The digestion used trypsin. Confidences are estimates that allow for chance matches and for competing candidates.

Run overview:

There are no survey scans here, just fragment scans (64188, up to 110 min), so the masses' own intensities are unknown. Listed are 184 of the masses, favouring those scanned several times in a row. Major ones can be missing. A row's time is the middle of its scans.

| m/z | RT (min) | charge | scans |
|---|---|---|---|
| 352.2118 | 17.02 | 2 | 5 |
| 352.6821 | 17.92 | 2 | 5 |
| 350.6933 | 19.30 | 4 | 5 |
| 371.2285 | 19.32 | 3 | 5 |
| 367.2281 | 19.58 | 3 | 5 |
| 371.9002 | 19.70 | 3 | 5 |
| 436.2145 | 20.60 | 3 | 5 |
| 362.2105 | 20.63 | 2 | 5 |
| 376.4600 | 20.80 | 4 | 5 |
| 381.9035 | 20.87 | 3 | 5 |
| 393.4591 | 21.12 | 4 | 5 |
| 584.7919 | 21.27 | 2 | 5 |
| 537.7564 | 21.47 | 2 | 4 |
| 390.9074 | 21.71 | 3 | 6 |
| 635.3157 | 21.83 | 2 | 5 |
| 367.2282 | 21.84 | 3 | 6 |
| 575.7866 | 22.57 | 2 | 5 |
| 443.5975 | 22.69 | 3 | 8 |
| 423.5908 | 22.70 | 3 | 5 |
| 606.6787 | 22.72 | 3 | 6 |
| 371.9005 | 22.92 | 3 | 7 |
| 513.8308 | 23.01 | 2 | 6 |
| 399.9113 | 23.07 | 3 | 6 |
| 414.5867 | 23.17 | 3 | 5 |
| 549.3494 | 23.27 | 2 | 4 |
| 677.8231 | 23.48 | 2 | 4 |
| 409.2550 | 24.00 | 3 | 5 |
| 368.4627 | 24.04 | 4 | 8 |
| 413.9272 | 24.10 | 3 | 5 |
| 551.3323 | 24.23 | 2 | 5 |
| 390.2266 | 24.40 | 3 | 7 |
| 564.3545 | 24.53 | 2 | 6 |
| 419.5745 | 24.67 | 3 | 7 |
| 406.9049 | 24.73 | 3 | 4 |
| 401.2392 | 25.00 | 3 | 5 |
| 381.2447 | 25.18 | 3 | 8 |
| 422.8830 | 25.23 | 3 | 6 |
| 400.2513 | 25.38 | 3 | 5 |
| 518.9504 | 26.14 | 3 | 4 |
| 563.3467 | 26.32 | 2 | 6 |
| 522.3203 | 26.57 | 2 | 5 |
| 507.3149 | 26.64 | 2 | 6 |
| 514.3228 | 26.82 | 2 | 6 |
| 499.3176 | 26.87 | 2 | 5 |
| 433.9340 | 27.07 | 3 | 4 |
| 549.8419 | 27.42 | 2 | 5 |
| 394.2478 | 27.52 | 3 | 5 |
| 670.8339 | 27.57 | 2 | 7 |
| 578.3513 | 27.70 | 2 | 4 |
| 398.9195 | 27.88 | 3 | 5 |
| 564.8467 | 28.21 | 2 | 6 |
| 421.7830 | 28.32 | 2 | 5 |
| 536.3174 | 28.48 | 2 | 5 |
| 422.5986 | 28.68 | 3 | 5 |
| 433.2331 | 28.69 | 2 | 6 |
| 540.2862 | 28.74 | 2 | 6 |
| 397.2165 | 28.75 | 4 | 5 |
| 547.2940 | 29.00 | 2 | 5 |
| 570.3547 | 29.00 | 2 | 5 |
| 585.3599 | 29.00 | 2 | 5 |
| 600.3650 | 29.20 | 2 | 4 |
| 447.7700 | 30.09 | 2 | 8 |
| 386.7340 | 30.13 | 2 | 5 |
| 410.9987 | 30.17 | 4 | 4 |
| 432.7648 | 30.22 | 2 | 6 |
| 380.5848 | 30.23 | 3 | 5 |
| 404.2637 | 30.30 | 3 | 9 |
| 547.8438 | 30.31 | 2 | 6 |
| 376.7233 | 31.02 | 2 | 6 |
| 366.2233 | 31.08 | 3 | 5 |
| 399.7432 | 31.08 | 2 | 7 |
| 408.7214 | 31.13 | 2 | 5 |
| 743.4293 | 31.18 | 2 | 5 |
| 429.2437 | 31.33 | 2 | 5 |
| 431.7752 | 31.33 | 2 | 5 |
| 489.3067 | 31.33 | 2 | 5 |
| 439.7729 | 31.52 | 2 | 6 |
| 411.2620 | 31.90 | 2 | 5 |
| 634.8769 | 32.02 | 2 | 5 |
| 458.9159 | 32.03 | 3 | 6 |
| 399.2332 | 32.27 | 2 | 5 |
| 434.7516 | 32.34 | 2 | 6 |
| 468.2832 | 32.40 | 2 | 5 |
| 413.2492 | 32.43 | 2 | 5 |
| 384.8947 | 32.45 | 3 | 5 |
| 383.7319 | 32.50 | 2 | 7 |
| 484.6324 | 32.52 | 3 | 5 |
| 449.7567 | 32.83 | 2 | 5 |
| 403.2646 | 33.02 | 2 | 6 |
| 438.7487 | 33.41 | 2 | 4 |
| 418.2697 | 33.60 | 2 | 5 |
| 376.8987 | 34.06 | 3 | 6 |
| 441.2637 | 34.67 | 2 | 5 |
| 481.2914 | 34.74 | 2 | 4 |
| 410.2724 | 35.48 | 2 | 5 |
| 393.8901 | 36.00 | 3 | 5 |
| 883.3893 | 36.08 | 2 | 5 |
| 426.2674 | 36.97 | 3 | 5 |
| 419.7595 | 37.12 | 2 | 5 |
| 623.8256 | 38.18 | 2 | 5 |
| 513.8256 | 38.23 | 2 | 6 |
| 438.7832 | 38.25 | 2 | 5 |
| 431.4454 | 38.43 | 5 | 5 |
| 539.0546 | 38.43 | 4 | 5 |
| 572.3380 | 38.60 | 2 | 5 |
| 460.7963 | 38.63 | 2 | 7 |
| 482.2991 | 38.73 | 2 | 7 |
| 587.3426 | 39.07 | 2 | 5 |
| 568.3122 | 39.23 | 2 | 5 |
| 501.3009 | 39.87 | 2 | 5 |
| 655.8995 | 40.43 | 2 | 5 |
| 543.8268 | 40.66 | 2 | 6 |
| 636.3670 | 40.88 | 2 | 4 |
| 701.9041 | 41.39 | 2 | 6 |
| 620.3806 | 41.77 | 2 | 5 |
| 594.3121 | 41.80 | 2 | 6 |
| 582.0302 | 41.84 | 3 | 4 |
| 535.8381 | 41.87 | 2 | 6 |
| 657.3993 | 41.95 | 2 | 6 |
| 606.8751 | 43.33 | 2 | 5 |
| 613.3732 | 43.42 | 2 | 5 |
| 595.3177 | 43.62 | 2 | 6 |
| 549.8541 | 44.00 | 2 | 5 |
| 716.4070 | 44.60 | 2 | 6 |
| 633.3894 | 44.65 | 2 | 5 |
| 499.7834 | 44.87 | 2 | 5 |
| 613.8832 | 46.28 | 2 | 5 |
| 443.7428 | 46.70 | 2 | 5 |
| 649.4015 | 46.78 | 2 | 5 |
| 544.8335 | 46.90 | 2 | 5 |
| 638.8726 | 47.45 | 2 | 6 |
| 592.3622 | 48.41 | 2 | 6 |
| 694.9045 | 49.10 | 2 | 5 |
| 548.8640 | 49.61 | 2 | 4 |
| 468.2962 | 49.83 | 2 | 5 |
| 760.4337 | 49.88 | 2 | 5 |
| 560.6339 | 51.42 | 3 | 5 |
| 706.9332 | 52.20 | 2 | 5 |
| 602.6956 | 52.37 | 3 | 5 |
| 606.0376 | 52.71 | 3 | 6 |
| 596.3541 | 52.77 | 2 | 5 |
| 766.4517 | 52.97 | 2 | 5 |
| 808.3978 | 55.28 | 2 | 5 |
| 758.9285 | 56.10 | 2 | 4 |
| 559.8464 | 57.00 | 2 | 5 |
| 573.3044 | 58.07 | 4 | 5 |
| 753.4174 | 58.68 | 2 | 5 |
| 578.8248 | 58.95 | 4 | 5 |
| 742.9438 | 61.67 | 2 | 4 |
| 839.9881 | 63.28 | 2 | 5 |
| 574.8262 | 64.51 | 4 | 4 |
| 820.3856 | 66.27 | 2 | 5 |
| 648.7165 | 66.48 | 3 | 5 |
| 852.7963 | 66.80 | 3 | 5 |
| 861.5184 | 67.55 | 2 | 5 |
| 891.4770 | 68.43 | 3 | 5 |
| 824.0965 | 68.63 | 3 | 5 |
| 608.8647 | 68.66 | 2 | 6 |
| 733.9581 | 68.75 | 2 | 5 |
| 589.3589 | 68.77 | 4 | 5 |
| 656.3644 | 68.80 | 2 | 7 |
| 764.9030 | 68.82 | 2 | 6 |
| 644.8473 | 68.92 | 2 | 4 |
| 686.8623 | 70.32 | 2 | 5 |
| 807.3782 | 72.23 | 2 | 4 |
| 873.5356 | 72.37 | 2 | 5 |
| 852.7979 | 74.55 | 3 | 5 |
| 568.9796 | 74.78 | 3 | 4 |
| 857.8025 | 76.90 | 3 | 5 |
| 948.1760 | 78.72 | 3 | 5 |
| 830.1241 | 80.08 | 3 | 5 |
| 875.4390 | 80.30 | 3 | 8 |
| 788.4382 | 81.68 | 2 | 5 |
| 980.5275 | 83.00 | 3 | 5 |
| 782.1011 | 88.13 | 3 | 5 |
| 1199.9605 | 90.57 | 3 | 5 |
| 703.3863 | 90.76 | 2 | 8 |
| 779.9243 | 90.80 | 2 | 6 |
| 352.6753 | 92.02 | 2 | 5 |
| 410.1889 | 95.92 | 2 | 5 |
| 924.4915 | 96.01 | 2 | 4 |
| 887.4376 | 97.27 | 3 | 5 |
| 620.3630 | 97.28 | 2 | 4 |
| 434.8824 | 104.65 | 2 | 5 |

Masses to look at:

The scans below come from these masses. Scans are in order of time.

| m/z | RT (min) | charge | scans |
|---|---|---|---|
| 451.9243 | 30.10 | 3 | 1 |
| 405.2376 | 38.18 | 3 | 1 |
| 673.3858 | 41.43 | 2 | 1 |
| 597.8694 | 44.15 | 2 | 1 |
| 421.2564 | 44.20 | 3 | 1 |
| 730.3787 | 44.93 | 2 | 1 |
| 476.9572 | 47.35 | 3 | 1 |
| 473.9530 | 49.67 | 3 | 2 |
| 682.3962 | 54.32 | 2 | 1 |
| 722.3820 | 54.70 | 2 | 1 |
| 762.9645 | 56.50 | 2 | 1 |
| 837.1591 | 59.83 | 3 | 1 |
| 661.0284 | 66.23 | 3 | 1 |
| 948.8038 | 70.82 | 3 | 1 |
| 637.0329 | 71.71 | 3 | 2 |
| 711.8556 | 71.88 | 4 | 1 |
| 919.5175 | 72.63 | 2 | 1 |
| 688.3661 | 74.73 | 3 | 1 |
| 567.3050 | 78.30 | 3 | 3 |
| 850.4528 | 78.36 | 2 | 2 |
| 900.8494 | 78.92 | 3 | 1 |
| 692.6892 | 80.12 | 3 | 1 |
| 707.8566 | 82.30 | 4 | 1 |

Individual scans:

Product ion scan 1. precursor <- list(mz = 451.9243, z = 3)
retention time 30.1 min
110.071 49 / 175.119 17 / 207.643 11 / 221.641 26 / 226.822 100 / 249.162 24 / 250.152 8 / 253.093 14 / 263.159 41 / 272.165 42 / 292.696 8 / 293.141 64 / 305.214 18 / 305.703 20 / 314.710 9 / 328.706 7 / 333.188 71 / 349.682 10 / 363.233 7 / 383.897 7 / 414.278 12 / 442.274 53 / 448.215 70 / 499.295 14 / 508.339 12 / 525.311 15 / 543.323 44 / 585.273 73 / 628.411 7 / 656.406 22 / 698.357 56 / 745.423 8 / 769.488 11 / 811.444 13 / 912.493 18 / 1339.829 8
Peptide: (+304.21)-HTLLHDASR (prob. 0.99)
Annotated peaks:
Imm-H	110.071
y1	175.119
b1(2+)	221.641
HD internal	253.093
b2-18(2+)	263.159
b2(2+)	272.165
y5(2+)	293.141
cleaved tag	305.214
b3(2+)	328.706
y3	333.188
y6(2+)	349.682
a1	414.278
b1	442.274
y4	448.215
b2-18	525.311
b2	543.323
y5	585.273
a3	628.411
b3	656.406
y6	698.357
b4	769.488
y7	811.444
y8	912.493

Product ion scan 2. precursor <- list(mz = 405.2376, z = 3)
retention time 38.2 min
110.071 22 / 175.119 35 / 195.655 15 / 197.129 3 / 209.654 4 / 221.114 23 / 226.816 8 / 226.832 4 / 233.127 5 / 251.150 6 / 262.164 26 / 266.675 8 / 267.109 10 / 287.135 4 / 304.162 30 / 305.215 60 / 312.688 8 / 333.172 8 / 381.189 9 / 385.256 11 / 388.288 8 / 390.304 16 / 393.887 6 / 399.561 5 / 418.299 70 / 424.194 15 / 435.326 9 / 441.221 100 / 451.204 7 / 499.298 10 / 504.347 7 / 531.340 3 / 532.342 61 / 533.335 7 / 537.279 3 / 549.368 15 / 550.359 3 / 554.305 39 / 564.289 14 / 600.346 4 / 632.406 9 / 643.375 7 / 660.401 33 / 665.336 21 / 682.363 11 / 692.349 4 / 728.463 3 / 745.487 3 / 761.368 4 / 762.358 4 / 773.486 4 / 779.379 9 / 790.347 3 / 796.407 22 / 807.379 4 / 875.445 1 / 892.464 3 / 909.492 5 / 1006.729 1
Peptide: (+304.21)-LNQLHER (prob. 0.99)
Annotated peaks:
Imm-H	110.071
y1	175.119
y3(2+)	221.114
LH internal	251.150
HE internal	267.109
y2-17	287.135
y2	304.162
cleaved tag	305.215
y5-17(2+)	333.172
a1	390.304
p-17(3+)	399.561
b1	418.299
y3-17	424.194
y3	441.221
a2	504.347
b2	532.342
y4-17	537.279
y4	554.305
a3	632.406
b3-17	643.375
b3	660.401
y5-17	665.336
y5	682.363
a4	745.487
b4	773.486
y6-17	779.379
y6	796.407

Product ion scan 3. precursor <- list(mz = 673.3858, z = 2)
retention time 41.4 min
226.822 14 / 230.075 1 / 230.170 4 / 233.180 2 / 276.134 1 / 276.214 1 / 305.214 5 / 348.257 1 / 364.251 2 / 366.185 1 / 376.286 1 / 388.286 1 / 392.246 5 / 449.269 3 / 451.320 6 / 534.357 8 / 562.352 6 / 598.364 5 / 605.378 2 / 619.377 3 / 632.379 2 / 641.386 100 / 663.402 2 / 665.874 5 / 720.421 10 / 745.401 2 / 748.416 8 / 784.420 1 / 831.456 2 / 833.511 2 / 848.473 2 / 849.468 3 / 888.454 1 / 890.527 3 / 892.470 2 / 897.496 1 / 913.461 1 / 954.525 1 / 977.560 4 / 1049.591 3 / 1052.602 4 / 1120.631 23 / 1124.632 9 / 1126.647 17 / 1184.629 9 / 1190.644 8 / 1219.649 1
Peptide: (+304.21)-SGLGEM(+15.99)K(+304.21) (prob. 0.99)
Annotated peaks:
cleaved tag	305.214
a1	364.251
b1	392.246
b2	449.269
y1	451.320
a3	534.357
b3	562.352
b4	619.377
p-64(2+)	641.386
y3-64	663.402
a5	720.421
b5	748.416
y4	784.420
b6-64	831.456
y5-64	833.511
y6-64	890.527
y5	897.496
y6	954.525

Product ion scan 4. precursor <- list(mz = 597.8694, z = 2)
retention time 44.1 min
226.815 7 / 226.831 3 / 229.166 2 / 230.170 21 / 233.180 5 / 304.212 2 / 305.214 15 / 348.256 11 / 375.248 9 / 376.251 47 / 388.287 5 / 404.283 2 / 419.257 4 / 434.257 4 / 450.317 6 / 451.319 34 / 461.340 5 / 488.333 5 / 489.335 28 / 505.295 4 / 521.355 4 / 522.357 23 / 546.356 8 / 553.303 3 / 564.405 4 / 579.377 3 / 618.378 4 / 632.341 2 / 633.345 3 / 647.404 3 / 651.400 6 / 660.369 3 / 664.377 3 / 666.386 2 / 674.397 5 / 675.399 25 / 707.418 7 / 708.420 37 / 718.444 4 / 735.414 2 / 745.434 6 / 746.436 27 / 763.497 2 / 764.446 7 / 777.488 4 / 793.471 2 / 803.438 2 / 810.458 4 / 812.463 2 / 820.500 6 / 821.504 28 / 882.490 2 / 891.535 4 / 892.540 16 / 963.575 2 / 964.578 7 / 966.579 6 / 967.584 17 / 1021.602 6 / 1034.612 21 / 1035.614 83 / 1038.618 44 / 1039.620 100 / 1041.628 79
Peptide: no peptide assigned

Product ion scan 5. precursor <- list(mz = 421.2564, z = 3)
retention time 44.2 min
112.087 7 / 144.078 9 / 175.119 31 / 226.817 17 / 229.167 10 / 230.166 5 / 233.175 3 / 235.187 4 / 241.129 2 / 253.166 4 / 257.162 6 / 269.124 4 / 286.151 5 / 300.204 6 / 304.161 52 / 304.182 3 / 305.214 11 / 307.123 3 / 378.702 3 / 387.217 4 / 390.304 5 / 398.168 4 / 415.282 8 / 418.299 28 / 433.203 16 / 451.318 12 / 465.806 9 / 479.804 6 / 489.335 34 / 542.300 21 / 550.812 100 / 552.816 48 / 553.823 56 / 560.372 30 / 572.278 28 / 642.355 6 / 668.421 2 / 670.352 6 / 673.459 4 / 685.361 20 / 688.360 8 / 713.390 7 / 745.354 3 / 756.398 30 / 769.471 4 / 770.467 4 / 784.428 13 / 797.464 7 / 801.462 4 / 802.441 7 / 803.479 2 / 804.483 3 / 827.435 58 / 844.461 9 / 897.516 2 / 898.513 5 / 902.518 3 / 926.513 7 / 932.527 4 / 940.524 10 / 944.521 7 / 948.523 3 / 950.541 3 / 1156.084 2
Peptide: (+304.21)-LAAIREER (prob. 0.99)
Annotated peaks:
Imm-R-17	112.087
y1	175.119
y2-18	286.151
y2	304.161
cleaved tag	305.214
y6-17(2+)	378.702
y6(2+)	387.217
a1	390.304
b5(2+)	415.282
b1	418.299
y3	433.203
b6(2+)	479.804
b2	489.335
b3	560.372
y4-17	572.278
b4	673.459
y5-17	685.361
y6-17	756.398
y7-17	827.435
y7	844.461

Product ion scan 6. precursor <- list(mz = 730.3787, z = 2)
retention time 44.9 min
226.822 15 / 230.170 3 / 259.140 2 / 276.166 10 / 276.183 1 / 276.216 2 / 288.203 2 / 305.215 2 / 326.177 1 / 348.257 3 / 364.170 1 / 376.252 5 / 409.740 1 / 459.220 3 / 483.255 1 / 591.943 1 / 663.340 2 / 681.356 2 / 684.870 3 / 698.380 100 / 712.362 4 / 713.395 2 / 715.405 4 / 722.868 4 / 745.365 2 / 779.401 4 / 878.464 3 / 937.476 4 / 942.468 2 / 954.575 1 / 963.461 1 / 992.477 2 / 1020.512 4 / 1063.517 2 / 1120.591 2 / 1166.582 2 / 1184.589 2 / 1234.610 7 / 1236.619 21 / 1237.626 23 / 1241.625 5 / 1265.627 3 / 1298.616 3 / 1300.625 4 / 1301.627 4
Peptide: (+304.21)-AM(+15.99)GAQYLETR (prob. 0.90)
Annotated peaks:
y2-17	259.140
y2	276.166
cleaved tag	305.215
a1	348.257
b1	376.252
y5-18	663.340
y5	681.356
p-64(2+)	698.380
b5-64	715.405
b5	779.401
b6-64	878.464
y8	937.476
b6	942.468
y9-64	1020.512
b8-64	1120.591
b8-18	1166.582
b8	1184.589

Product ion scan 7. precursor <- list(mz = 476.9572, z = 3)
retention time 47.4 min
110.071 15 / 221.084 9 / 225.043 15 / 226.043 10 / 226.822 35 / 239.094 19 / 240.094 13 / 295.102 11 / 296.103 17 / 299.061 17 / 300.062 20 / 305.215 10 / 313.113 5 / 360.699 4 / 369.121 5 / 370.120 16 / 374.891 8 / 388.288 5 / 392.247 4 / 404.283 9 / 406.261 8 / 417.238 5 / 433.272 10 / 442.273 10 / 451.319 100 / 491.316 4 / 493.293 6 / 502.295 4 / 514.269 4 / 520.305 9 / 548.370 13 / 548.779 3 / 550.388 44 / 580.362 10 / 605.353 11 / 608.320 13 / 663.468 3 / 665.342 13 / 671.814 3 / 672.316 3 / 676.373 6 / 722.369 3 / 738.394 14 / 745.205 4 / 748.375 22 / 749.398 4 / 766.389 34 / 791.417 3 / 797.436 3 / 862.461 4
Peptide: (+304.21)-TSDGTLVK(+304.21) (prob. 0.50); (+304.21)-TSDGTIVK(+304.21) (prob. 0.50)
These differ only by I and L, which have the same mass.
Annotated peaks, taking the likeliest candidate:
cleaved tag	305.215
b1	406.261
y1	451.319
b2	493.293
y2	550.388
b3	608.320
y3	663.468
b4	665.342
a5	738.394
b5-18	748.375
b5	766.389

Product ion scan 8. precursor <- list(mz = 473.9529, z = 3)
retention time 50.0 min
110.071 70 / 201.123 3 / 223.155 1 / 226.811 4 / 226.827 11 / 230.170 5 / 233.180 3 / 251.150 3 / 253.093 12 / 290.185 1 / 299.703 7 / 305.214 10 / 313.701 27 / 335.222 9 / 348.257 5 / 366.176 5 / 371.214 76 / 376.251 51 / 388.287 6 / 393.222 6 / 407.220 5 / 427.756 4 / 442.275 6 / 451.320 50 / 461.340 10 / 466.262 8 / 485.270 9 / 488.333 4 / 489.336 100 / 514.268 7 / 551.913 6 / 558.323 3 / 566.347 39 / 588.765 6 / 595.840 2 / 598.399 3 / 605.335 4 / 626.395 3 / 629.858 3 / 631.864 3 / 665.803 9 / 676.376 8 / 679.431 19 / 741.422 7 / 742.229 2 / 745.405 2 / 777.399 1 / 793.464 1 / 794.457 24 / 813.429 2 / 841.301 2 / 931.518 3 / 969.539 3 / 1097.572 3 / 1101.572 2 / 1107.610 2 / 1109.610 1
Peptide: (+304.21)-ALHDLDK(+304.21) (prob. 0.99)
Annotated peaks:
Imm-H	110.071
LH-28 internal	223.155
LH internal	251.150
HD internal	253.093
cleaved tag	305.214
b3(2+)	313.701
a1	348.257
LHD internal	366.176
b4(2+)	371.214
b1	376.251
b5(2+)	427.756
y1	451.320
a2	461.340
y5(2+)	466.262
b6(2+)	485.270
b2	489.336
y2	566.347
a3	598.399
b3	626.395
y3	679.431
b4	741.422
y4	794.457
y5	931.518
b6	969.539

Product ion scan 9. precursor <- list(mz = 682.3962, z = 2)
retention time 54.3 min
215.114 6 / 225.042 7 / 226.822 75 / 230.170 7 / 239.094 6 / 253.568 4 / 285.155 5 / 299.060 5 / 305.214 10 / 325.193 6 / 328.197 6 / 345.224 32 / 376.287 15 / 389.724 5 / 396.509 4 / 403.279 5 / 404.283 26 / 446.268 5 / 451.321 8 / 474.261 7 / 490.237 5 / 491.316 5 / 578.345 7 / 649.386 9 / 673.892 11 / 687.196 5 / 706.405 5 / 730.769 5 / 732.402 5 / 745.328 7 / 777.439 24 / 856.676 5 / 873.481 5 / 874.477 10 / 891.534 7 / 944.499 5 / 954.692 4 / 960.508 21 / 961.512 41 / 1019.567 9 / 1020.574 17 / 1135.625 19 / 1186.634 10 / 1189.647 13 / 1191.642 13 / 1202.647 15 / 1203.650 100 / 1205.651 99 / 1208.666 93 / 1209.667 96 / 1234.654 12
Peptide: (+304.21)-VSSAQIELGR (prob. 0.99)
Annotated peaks:
y2-17	215.114
cleaved tag	305.214
y3-17	328.197
y3	345.224
a1	376.287
b1	404.283
y4	474.261
b2	491.316
b3	578.345
b4	649.386
b5	777.439
y8	873.481
y9	960.508
b7	1019.567

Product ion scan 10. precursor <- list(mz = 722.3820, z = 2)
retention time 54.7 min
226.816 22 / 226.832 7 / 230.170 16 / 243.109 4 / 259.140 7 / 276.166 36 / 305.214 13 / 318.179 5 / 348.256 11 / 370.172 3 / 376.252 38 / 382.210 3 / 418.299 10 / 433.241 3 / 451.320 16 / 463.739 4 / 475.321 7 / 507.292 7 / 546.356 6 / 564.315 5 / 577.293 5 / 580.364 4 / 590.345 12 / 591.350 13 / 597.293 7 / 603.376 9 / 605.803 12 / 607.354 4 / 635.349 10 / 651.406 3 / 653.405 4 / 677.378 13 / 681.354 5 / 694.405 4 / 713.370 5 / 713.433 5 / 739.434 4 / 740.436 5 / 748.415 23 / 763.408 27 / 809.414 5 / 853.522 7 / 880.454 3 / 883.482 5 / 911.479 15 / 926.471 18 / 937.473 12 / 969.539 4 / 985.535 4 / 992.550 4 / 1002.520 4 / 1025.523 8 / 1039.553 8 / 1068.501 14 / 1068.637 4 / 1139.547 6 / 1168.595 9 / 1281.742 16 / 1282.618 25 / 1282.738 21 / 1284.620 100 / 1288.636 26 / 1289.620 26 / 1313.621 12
Against scan 6, the neutral mass is about 15.99 Da lighter. Shared peaks include that scan's b1, y2, y5 and y8. Shifted by that mass: scan 6's b5 to 763.408, b6 to 926.471, b8 to 1168.595.
Peptide: (+304.21)-AMGAQYLETR (prob. 0.99)
Annotated peaks:
y2-17	259.140
y2	276.166
cleaved tag	305.214
a1	348.256
b1	376.252
b2	507.292
b3	564.315
a4	607.354
b4	635.349
y5	681.354
p-18(2+)	713.370
b5	763.408
y6	809.414
y7	880.454
b6	926.471
y8	937.473
b7	1039.553
y9	1068.501
b8	1168.595

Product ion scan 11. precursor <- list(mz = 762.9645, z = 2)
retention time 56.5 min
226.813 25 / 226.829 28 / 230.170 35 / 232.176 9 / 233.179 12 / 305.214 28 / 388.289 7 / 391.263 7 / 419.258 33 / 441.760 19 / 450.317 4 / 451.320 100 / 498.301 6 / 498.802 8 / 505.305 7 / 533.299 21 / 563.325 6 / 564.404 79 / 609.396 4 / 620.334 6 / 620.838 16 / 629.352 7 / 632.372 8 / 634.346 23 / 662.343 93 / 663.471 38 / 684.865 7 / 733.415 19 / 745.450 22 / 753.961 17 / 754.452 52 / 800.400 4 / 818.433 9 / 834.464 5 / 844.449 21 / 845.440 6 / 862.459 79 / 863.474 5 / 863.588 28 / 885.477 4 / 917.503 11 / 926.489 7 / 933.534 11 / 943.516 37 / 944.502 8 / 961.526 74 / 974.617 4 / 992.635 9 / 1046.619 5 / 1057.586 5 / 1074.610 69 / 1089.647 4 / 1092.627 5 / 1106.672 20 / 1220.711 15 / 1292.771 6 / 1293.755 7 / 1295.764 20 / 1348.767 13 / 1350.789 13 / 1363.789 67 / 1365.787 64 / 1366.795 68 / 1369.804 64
Peptide: (+304.21)-NNEVTVLK(+304.21) (prob. 0.99)
Annotated peaks:
cleaved tag	305.214
a1	391.263
b1	419.258
y1	451.320
a2	505.305
b2	533.299
y2	564.404
a3	634.346
b3	662.343
y3	663.471
p-18(2+)	753.961
p-17(2+)	754.452
a5	834.464
b5-18	844.449
b5	862.459
y5	863.588
a6	933.534
b6-18	943.516
b6-17	944.502
b6	961.526
y6-18	974.617
y6	992.635
a7	1046.619
b7-17	1057.586
b7	1074.610
y7-17	1089.647
y7	1106.672

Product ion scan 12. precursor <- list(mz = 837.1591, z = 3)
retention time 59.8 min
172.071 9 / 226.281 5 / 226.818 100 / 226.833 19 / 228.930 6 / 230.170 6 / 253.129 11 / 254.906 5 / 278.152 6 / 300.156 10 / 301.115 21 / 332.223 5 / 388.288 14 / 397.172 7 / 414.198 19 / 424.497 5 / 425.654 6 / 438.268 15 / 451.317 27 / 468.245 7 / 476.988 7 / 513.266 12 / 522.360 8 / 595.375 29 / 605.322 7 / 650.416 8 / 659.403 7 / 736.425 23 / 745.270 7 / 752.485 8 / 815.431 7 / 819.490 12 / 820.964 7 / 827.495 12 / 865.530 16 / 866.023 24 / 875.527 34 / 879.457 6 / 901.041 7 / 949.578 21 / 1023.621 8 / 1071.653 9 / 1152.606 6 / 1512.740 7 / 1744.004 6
Peptide: NGELVVPAPEK(+304.21)PVPQGAAK(+304.21) (prob. 0.99)
Annotated peaks:
b2	172.071
GEL internal	300.156
b3	301.115
b4-17	397.172
b4	414.198
y6(2+)	438.268
y1	451.317
b5	513.266
y2	522.360
y4	650.416
PEK(+304.21) internal	659.403
y9(2+)	752.485
PAPEK(+304.21) internal	827.495
y11(2+)	865.530
y6	875.527
y12(2+)	901.041
y13(2+)	949.578
y8	1071.653

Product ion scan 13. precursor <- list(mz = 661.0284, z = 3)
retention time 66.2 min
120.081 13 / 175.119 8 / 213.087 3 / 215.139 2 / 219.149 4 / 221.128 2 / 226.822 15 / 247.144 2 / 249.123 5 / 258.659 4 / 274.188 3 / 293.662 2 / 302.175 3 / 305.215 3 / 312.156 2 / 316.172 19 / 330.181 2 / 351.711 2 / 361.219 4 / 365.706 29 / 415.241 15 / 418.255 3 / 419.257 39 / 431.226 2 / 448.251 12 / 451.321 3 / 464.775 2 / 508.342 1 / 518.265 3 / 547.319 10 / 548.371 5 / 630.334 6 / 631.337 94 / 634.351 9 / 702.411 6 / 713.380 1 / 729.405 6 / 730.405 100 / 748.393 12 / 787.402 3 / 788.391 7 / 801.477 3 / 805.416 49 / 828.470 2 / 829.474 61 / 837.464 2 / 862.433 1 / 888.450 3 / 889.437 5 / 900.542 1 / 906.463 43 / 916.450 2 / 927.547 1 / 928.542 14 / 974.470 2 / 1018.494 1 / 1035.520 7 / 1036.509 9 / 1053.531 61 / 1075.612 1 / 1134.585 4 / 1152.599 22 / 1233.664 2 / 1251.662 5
Peptide: (+304.21)-NPDVVVFTGNSVSSVR (prob. 0.99)
Annotated peaks:
Imm-F	120.081
y1	175.119
PD internal	213.087
VF-28 internal	219.149
FT-28 internal	221.128
VF internal	247.144
FT internal	249.123
y2	274.188
cleaved tag	305.215
PDV internal	312.156
y3	361.219
b1	419.257
y4-17	431.226
y4	448.251
y10-18(2+)	518.265
y5	547.319
b3	631.337
y6	634.351
a4	702.411
b4-17	713.380
b4	730.405
y7	748.393
y8-18	787.402
y8-17	788.391
a5	801.477
y8	805.416
b5	829.474
y9-18	888.450
y9-17	889.437
a6	900.542
y9	906.463
b6	928.542
y10-18	1035.520
y10-17	1036.509
y10	1053.531
b7	1075.612
y11-18	1134.585
y11	1152.599
y12	1251.662

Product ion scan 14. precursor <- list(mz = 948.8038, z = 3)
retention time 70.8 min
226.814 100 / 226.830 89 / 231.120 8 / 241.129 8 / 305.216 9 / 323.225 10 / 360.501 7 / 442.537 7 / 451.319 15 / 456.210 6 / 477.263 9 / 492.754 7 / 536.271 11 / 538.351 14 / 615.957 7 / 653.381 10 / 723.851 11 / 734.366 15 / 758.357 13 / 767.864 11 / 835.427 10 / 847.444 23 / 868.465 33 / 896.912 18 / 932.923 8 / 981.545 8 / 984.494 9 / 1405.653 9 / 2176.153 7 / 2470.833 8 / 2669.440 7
Peptide: (+304.21)-GDQEIHSLM(+15.99)DSMQAISQDSK(+304.21) (prob. 0.80); (+304.21)-GDQEIHSLMDSM(+15.99)QAISQDSK(+304.21) (prob. 0.15)
Too few site-determining ions to place the modification firmly.
Annotated peaks, taking the likeliest candidate:
cleaved tag	305.216
y1	451.319
b2	477.263
b6(2+)	492.754
b7(2+)	536.271
y2	538.351
y3	653.381
b10(2+)	723.851
b4	734.366
b11-18(2+)	758.357
b5	847.444
y5	868.465
b13(2+)	896.912
y6	981.545
b6	984.494

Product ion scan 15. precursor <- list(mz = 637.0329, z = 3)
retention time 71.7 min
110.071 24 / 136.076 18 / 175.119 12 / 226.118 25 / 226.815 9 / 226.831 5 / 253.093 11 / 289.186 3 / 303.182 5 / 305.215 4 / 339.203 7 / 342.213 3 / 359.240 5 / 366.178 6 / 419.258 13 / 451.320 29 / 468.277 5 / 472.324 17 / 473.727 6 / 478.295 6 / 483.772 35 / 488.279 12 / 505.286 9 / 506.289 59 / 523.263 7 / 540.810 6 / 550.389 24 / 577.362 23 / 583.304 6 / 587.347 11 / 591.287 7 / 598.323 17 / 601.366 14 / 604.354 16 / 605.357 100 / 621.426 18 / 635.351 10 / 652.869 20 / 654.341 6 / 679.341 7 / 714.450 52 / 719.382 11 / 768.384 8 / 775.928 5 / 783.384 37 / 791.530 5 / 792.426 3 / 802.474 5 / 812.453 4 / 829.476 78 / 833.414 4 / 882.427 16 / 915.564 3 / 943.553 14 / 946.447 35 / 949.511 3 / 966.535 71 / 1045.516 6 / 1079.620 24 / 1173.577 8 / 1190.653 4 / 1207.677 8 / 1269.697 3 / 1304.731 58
Peptide: (+304.21)-NSVPQIHDIELAIR (prob. 0.65); (+304.21)-NSVPQLHDIEIAIR (prob. 0.30)
These differ only by I and L, which have the same mass.
Annotated peaks, taking the likeliest candidate:
Imm-H	110.071
y1	175.119
PQ internal	226.118
HD internal	253.093
cleaved tag	305.215
PQI internal	339.203
y3-17	342.213
y3	359.240
IHD internal	366.178
b1	419.258
y4	472.324
a2	478.295
y8(2+)	483.772
b2-18	488.279
b2	506.289
b7(2+)	540.810
a3	577.362
b3-18	587.347
PQIHD internal	591.287
b8(2+)	598.323
y5	601.366
b3	605.357
y11(2+)	652.869
y6	714.450
b10(2+)	719.382
b11(2+)	775.928
b5-18	812.453
y7	829.476
b6	943.553
y8-17	949.511
y8	966.535
y9	1079.620
y10-17	1190.653
y10	1207.677
y11	1304.731

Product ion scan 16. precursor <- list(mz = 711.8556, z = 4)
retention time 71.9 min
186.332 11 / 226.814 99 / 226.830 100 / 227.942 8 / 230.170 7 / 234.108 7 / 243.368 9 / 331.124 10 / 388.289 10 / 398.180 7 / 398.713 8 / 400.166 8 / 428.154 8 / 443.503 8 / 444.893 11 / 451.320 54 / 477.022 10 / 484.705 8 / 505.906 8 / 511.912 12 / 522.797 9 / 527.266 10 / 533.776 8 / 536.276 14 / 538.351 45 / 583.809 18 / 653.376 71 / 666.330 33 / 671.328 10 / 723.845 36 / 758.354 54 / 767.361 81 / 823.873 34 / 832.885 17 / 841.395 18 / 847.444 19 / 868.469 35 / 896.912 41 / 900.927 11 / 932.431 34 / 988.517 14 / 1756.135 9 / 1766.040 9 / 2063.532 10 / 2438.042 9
Peptide: (+304.21)-GDQEIHSLM(+15.99)DSMQAISQDSK(+304.21) (prob. 0.99)
Annotated peaks:
SQD internal	331.124
y1	451.320
b7-18(2+)	527.266
b7(2+)	536.276
y2	538.351
b8-18(2+)	583.809
y3	653.376
b9(2+)	666.330
b10(2+)	723.845
b11-18(2+)	758.354
b11(2+)	767.361
b12-18(2+)	823.873
b12(2+)	832.885
b5	847.444
y5	868.469
b13(2+)	896.912
b14(2+)	932.431

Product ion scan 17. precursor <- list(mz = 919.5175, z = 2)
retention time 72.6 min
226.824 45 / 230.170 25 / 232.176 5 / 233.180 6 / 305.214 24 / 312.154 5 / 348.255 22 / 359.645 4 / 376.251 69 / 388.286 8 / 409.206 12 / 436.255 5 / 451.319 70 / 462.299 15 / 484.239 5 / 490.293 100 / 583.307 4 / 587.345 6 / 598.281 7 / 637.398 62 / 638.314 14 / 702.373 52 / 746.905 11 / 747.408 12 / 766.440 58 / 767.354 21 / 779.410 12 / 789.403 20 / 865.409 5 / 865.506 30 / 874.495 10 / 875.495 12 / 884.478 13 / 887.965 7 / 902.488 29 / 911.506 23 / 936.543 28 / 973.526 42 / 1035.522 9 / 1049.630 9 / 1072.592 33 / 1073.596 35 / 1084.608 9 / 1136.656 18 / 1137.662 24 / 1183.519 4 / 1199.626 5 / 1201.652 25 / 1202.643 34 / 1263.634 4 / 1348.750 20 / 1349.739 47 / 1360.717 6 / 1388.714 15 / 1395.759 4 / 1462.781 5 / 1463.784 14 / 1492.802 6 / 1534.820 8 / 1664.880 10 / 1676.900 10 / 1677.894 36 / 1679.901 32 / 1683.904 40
Peptide: (+304.21)-ANPDSLAVEWK(+304.21) (prob. 0.99)
Annotated peaks:
cleaved tag	305.214
a1	348.255
b1	376.251
y1	451.319
a2	462.299
PDSLA internal	484.239
b2	490.293
PDSLAV internal	583.307
b3	587.345
y2	637.398
b4	702.373
y3	766.440
b5	789.403
y4	865.506
a6	874.495
b6-18	884.478
b6	902.488
y5	936.543
b7	973.526
y6	1049.630
b8	1072.592
b8 isotope	1073.596
y7	1136.656
y7 isotope	1137.662
y9	1348.750
y10	1462.781

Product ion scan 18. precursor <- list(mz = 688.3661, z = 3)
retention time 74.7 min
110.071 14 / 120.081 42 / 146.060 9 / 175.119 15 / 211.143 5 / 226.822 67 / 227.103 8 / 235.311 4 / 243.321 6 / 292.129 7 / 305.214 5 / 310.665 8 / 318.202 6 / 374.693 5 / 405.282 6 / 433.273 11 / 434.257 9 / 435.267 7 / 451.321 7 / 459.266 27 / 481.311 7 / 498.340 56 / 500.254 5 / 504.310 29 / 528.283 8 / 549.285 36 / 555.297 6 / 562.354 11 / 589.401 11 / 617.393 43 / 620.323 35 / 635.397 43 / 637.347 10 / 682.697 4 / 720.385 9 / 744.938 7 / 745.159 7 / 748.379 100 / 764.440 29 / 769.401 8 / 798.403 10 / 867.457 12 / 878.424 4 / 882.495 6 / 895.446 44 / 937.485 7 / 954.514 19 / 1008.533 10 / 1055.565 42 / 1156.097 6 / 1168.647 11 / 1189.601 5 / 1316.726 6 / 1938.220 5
Peptide: (+304.21)-EDAQFITW(+3.99)EHPLIR (prob. 0.90)
Annotated peaks:
Imm-H	110.071
Imm-F	120.081
y1	175.119
PL internal	211.143
TW(+3.99) internal	292.129
cleaved tag	305.214
y5(2+)	318.202
b1	434.257
y4-17	481.311
y4	498.340
y8(2+)	528.283
b2	549.285
b3	620.323
y5	635.397
p-17(3+)	682.697
a4	720.385
b4	748.379
y6	764.440
a5	867.457
b5-17	878.424
b5	895.446
y7-17	937.485
y7	954.514
b6	1008.533
y8	1055.565
y9	1168.647

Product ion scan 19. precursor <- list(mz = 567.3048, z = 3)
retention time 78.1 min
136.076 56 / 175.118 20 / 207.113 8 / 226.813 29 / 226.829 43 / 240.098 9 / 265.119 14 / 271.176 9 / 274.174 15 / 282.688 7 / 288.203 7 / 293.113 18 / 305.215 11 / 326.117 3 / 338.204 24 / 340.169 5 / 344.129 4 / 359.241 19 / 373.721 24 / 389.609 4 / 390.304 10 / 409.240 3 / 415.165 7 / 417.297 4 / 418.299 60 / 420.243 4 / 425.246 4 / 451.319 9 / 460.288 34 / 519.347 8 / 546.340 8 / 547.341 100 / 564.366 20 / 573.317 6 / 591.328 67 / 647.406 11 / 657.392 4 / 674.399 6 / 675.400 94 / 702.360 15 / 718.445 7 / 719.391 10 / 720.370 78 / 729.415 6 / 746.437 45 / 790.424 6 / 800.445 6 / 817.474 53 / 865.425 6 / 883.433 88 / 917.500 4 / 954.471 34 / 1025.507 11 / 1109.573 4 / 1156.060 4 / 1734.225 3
Peptide: (+304.21)-LEQAAYEMTALR (prob. 0.99)
Annotated peaks:
Imm-Y	136.076
y1	175.118
YE-28 internal	265.119
y2-17	271.176
y2	288.203
YE internal	293.113
cleaved tag	305.215
y3	359.241
a1	390.304
b1	418.299
y4	460.288
a2	519.347
b2	547.341
y5-18	573.317
y5	591.328
a3	647.406
b3-18	657.392
b3	675.400
y6-18	702.360
a4	718.445
y6	720.370
b4-17	729.415
b4	746.437
b5-17	800.445
b5	817.474
y7-18	865.425
y7	883.433
y8	954.471
y9	1025.507
b7	1109.573

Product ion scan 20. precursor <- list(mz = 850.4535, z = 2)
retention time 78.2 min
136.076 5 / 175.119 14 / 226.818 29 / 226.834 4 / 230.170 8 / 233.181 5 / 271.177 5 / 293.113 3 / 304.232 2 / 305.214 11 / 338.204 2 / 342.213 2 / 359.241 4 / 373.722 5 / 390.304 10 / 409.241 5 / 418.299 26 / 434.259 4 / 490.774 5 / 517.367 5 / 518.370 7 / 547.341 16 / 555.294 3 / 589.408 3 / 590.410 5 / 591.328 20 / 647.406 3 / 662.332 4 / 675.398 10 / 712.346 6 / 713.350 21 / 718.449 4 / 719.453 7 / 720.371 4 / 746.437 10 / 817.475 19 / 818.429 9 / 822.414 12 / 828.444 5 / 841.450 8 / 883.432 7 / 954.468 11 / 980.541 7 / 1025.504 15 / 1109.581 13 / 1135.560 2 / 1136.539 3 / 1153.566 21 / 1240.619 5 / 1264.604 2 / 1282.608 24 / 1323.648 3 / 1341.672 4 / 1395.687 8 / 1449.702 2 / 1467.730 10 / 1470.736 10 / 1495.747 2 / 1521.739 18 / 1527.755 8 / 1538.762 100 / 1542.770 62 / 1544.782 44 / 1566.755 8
The same neutral mass as scan 19, in a different charge state and at about the same time. Recurring here: that scan's b7, y1, y3, y5, y6, y7, y8 and y9.
Peptide: (+304.21)-LEQAAYEMTALR (prob. 0.99)
Annotated peaks:
Imm-Y	136.076
y1	175.119
y2-17	271.177
cleaved tag	305.214
y3-17	342.213
y3	359.241
a1	390.304
b1	418.299
b2	547.341
y5	591.328
a3	647.406
b3	675.398
y6	720.371
b4	746.437
b5	817.475
p-18(2+)	841.450
y7	883.432
y8	954.468
b6	980.541
y9	1025.504
b7	1109.581
y10-18	1135.560
y10-17	1136.539
y10	1153.566
b8	1240.619
y11-18	1264.604
y11	1282.608
b9-18	1323.648
b9	1341.672
b10-17	1395.687

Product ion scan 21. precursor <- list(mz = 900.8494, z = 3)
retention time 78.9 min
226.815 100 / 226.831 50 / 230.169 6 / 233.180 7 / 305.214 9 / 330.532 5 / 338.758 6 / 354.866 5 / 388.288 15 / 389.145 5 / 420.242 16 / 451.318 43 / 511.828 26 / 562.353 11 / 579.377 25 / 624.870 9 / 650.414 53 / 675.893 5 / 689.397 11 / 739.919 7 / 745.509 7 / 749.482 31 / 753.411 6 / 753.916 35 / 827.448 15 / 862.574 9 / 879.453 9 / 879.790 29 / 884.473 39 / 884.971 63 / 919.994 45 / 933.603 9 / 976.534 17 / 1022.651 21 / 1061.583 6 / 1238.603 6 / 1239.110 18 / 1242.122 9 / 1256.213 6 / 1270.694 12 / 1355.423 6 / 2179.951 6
Peptide: (+304.21)-DK(+304.21)GLPEEEFNALVAQK(+304.21) (prob. 0.99)
Annotated peaks:
cleaved tag	305.214
b1	420.242
y1	451.318
b4(2+)	511.828
y2-17	562.353
y2	579.377
b6(2+)	624.870
y3	650.414
b7(2+)	689.397
y4	749.482
b8(2+)	753.916
b9(2+)	827.448
y5	862.574
b10(2+)	884.473
b10(2+) isotope	884.971
b11(2+)	919.994
y6	933.603
b12(2+)	976.534
b4	1022.651
b14(2+)	1061.583

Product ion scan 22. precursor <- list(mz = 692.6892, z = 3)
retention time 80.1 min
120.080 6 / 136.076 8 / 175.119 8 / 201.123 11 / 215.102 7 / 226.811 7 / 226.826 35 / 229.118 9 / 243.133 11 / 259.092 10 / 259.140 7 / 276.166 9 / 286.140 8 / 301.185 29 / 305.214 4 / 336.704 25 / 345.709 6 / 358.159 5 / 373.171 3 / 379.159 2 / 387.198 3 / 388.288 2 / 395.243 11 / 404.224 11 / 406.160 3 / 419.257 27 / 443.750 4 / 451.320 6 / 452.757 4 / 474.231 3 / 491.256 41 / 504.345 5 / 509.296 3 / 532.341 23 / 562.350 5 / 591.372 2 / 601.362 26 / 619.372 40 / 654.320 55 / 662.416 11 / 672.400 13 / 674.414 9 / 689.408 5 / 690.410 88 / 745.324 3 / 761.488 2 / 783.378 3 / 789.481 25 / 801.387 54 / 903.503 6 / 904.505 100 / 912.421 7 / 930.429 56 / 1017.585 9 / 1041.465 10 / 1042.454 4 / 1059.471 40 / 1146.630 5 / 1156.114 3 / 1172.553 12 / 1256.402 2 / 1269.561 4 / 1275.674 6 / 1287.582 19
Peptide: (+304.21)-NLSAVDLEEFYSQTR (prob. 0.99)
Annotated peaks:
Imm-F	120.080
Imm-Y	136.076
y1	175.119
LS internal	201.123
VD internal	215.102
DL internal	229.118
LE internal	243.133
EE internal	259.092
y2-17	259.140
y2	276.166
AVD internal	286.140
cleaved tag	305.214
DLE internal	358.159
SAVD internal	373.171
YSQ internal	379.159
y3-17	387.198
y3	404.224
EEF internal	406.160
b1	419.257
y4-17	474.231
y4	491.256
a2	504.345
b2	532.341
a3	591.372
b3-18	601.362
b3	619.372
y5	654.320
a4	662.416
b4-18	672.400
b4	690.410
a5	761.488
y6-18	783.378
b5	789.481
y6	801.387
b6	904.505
y7-18	912.421
y7	930.429
b7	1017.585
y8-18	1041.465
y8-17	1042.454
y8	1059.471
b8	1146.630
y9	1172.553
b9	1275.674
y10	1287.582

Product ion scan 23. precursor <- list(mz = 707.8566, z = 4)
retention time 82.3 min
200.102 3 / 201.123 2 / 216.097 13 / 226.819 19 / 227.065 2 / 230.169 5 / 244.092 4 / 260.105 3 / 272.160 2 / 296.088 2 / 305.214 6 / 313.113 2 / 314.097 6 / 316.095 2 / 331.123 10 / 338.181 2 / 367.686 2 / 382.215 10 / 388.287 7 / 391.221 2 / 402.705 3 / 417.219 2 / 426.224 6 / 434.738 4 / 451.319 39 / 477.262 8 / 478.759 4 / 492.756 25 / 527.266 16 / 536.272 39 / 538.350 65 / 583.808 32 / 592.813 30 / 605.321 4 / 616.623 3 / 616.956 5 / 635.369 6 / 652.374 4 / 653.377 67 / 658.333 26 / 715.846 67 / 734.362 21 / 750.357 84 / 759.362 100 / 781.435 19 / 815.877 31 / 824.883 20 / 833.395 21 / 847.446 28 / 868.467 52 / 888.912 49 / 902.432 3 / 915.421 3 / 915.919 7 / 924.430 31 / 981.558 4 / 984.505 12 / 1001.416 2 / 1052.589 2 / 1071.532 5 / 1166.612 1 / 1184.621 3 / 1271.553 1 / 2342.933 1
Against scan 16, this peptide measures about 16.00 Da lighter. Shared peaks include scan 16's b5, b7(2+), y1, y2, y3 and y5. Moved by the same mass, divided by the ion's charge: that scan's b9(2+) to 658.333, b10(2+) to 715.846, b11(2+) to 759.362, b12(2+) to 824.883, b13(2+) to 888.912.
Peptide: (+304.21)-GDQEIHSLMDSMQAISQDSK(+304.21) (prob. 0.99)
Annotated peaks:
QA internal	200.102
SL internal	201.123
SQ internal	216.097
DQ internal	244.092
MQ internal	260.105
AIS internal	272.160
cleaved tag	305.214
SQD-18 internal	313.113
SQD internal	331.123
IHS internal	338.181
y4-18(2+)	382.215
y4(2+)	391.221
y5-17(2+)	426.224
y5(2+)	434.738
y1	451.319
b2	477.262
b6(2+)	492.756
b7-18(2+)	527.266
b7(2+)	536.272
y2	538.350
b8-18(2+)	583.808
b8(2+)	592.813
b3	605.321
y3-18	635.369
y3	653.377
b9(2+)	658.333
b10(2+)	715.846
b4	734.362
b11-18(2+)	750.357
b11(2+)	759.362
y4	781.435
b12-18(2+)	815.877
b12(2+)	824.883
b5	847.446
y5	868.467
b13(2+)	888.912
b14-18(2+)	915.421
b14-17(2+)	915.919
b14(2+)	924.430
y6	981.558
b6	984.505
y7	1052.589
b7	1071.532
b8-18	1166.612
b8	1184.621

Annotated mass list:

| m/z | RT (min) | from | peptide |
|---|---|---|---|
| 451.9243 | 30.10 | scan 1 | (+304.21)-HTLLHDASR |
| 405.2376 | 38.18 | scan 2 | (+304.21)-LNQLHER |
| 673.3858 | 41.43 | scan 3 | (+304.21)-SGLGEM(+15.99)K(+304.21) |
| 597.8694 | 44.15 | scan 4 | no label |
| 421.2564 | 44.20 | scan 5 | (+304.21)-LAAIREER |
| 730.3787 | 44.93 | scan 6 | (+304.21)-AM(+15.99)GAQYLETR |
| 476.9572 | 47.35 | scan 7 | (+304.21)-TSDGTLVK(+304.21) (I or L uncertain) |
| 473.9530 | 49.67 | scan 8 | (+304.21)-ALHDLDK(+304.21) |
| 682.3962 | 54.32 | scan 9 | (+304.21)-VSSAQIELGR |
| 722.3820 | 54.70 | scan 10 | (+304.21)-AMGAQYLETR |
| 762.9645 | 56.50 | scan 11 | (+304.21)-NNEVTVLK(+304.21) |
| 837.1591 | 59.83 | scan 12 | NGELVVPAPEK(+304.21)PVPQGAAK(+304.21) |
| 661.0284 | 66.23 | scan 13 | (+304.21)-NPDVVVFTGNSVSSVR |
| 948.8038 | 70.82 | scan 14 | (+304.21)-GDQEIHSLM(+15.99)DSMQAISQDSK(+304.21) (site uncertain) |
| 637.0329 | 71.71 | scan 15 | (+304.21)-NSVPQIHDIELAIR (I or L uncertain) |
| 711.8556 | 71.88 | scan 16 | (+304.21)-GDQEIHSLM(+15.99)DSMQAISQDSK(+304.21) |
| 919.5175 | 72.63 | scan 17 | (+304.21)-ANPDSLAVEWK(+304.21) |
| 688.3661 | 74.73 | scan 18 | (+304.21)-EDAQFITW(+3.99)EHPLIR |
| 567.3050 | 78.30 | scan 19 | (+304.21)-LEQAAYEMTALR |
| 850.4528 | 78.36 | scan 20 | (+304.21)-LEQAAYEMTALR |
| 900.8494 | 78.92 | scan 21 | (+304.21)-DK(+304.21)GLPEEEFNALVAQK(+304.21) |
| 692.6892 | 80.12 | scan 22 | (+304.21)-NLSAVDLEEFYSQTR |
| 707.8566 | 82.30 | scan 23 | (+304.21)-GDQEIHSLMDSMQAISQDSK(+304.21) |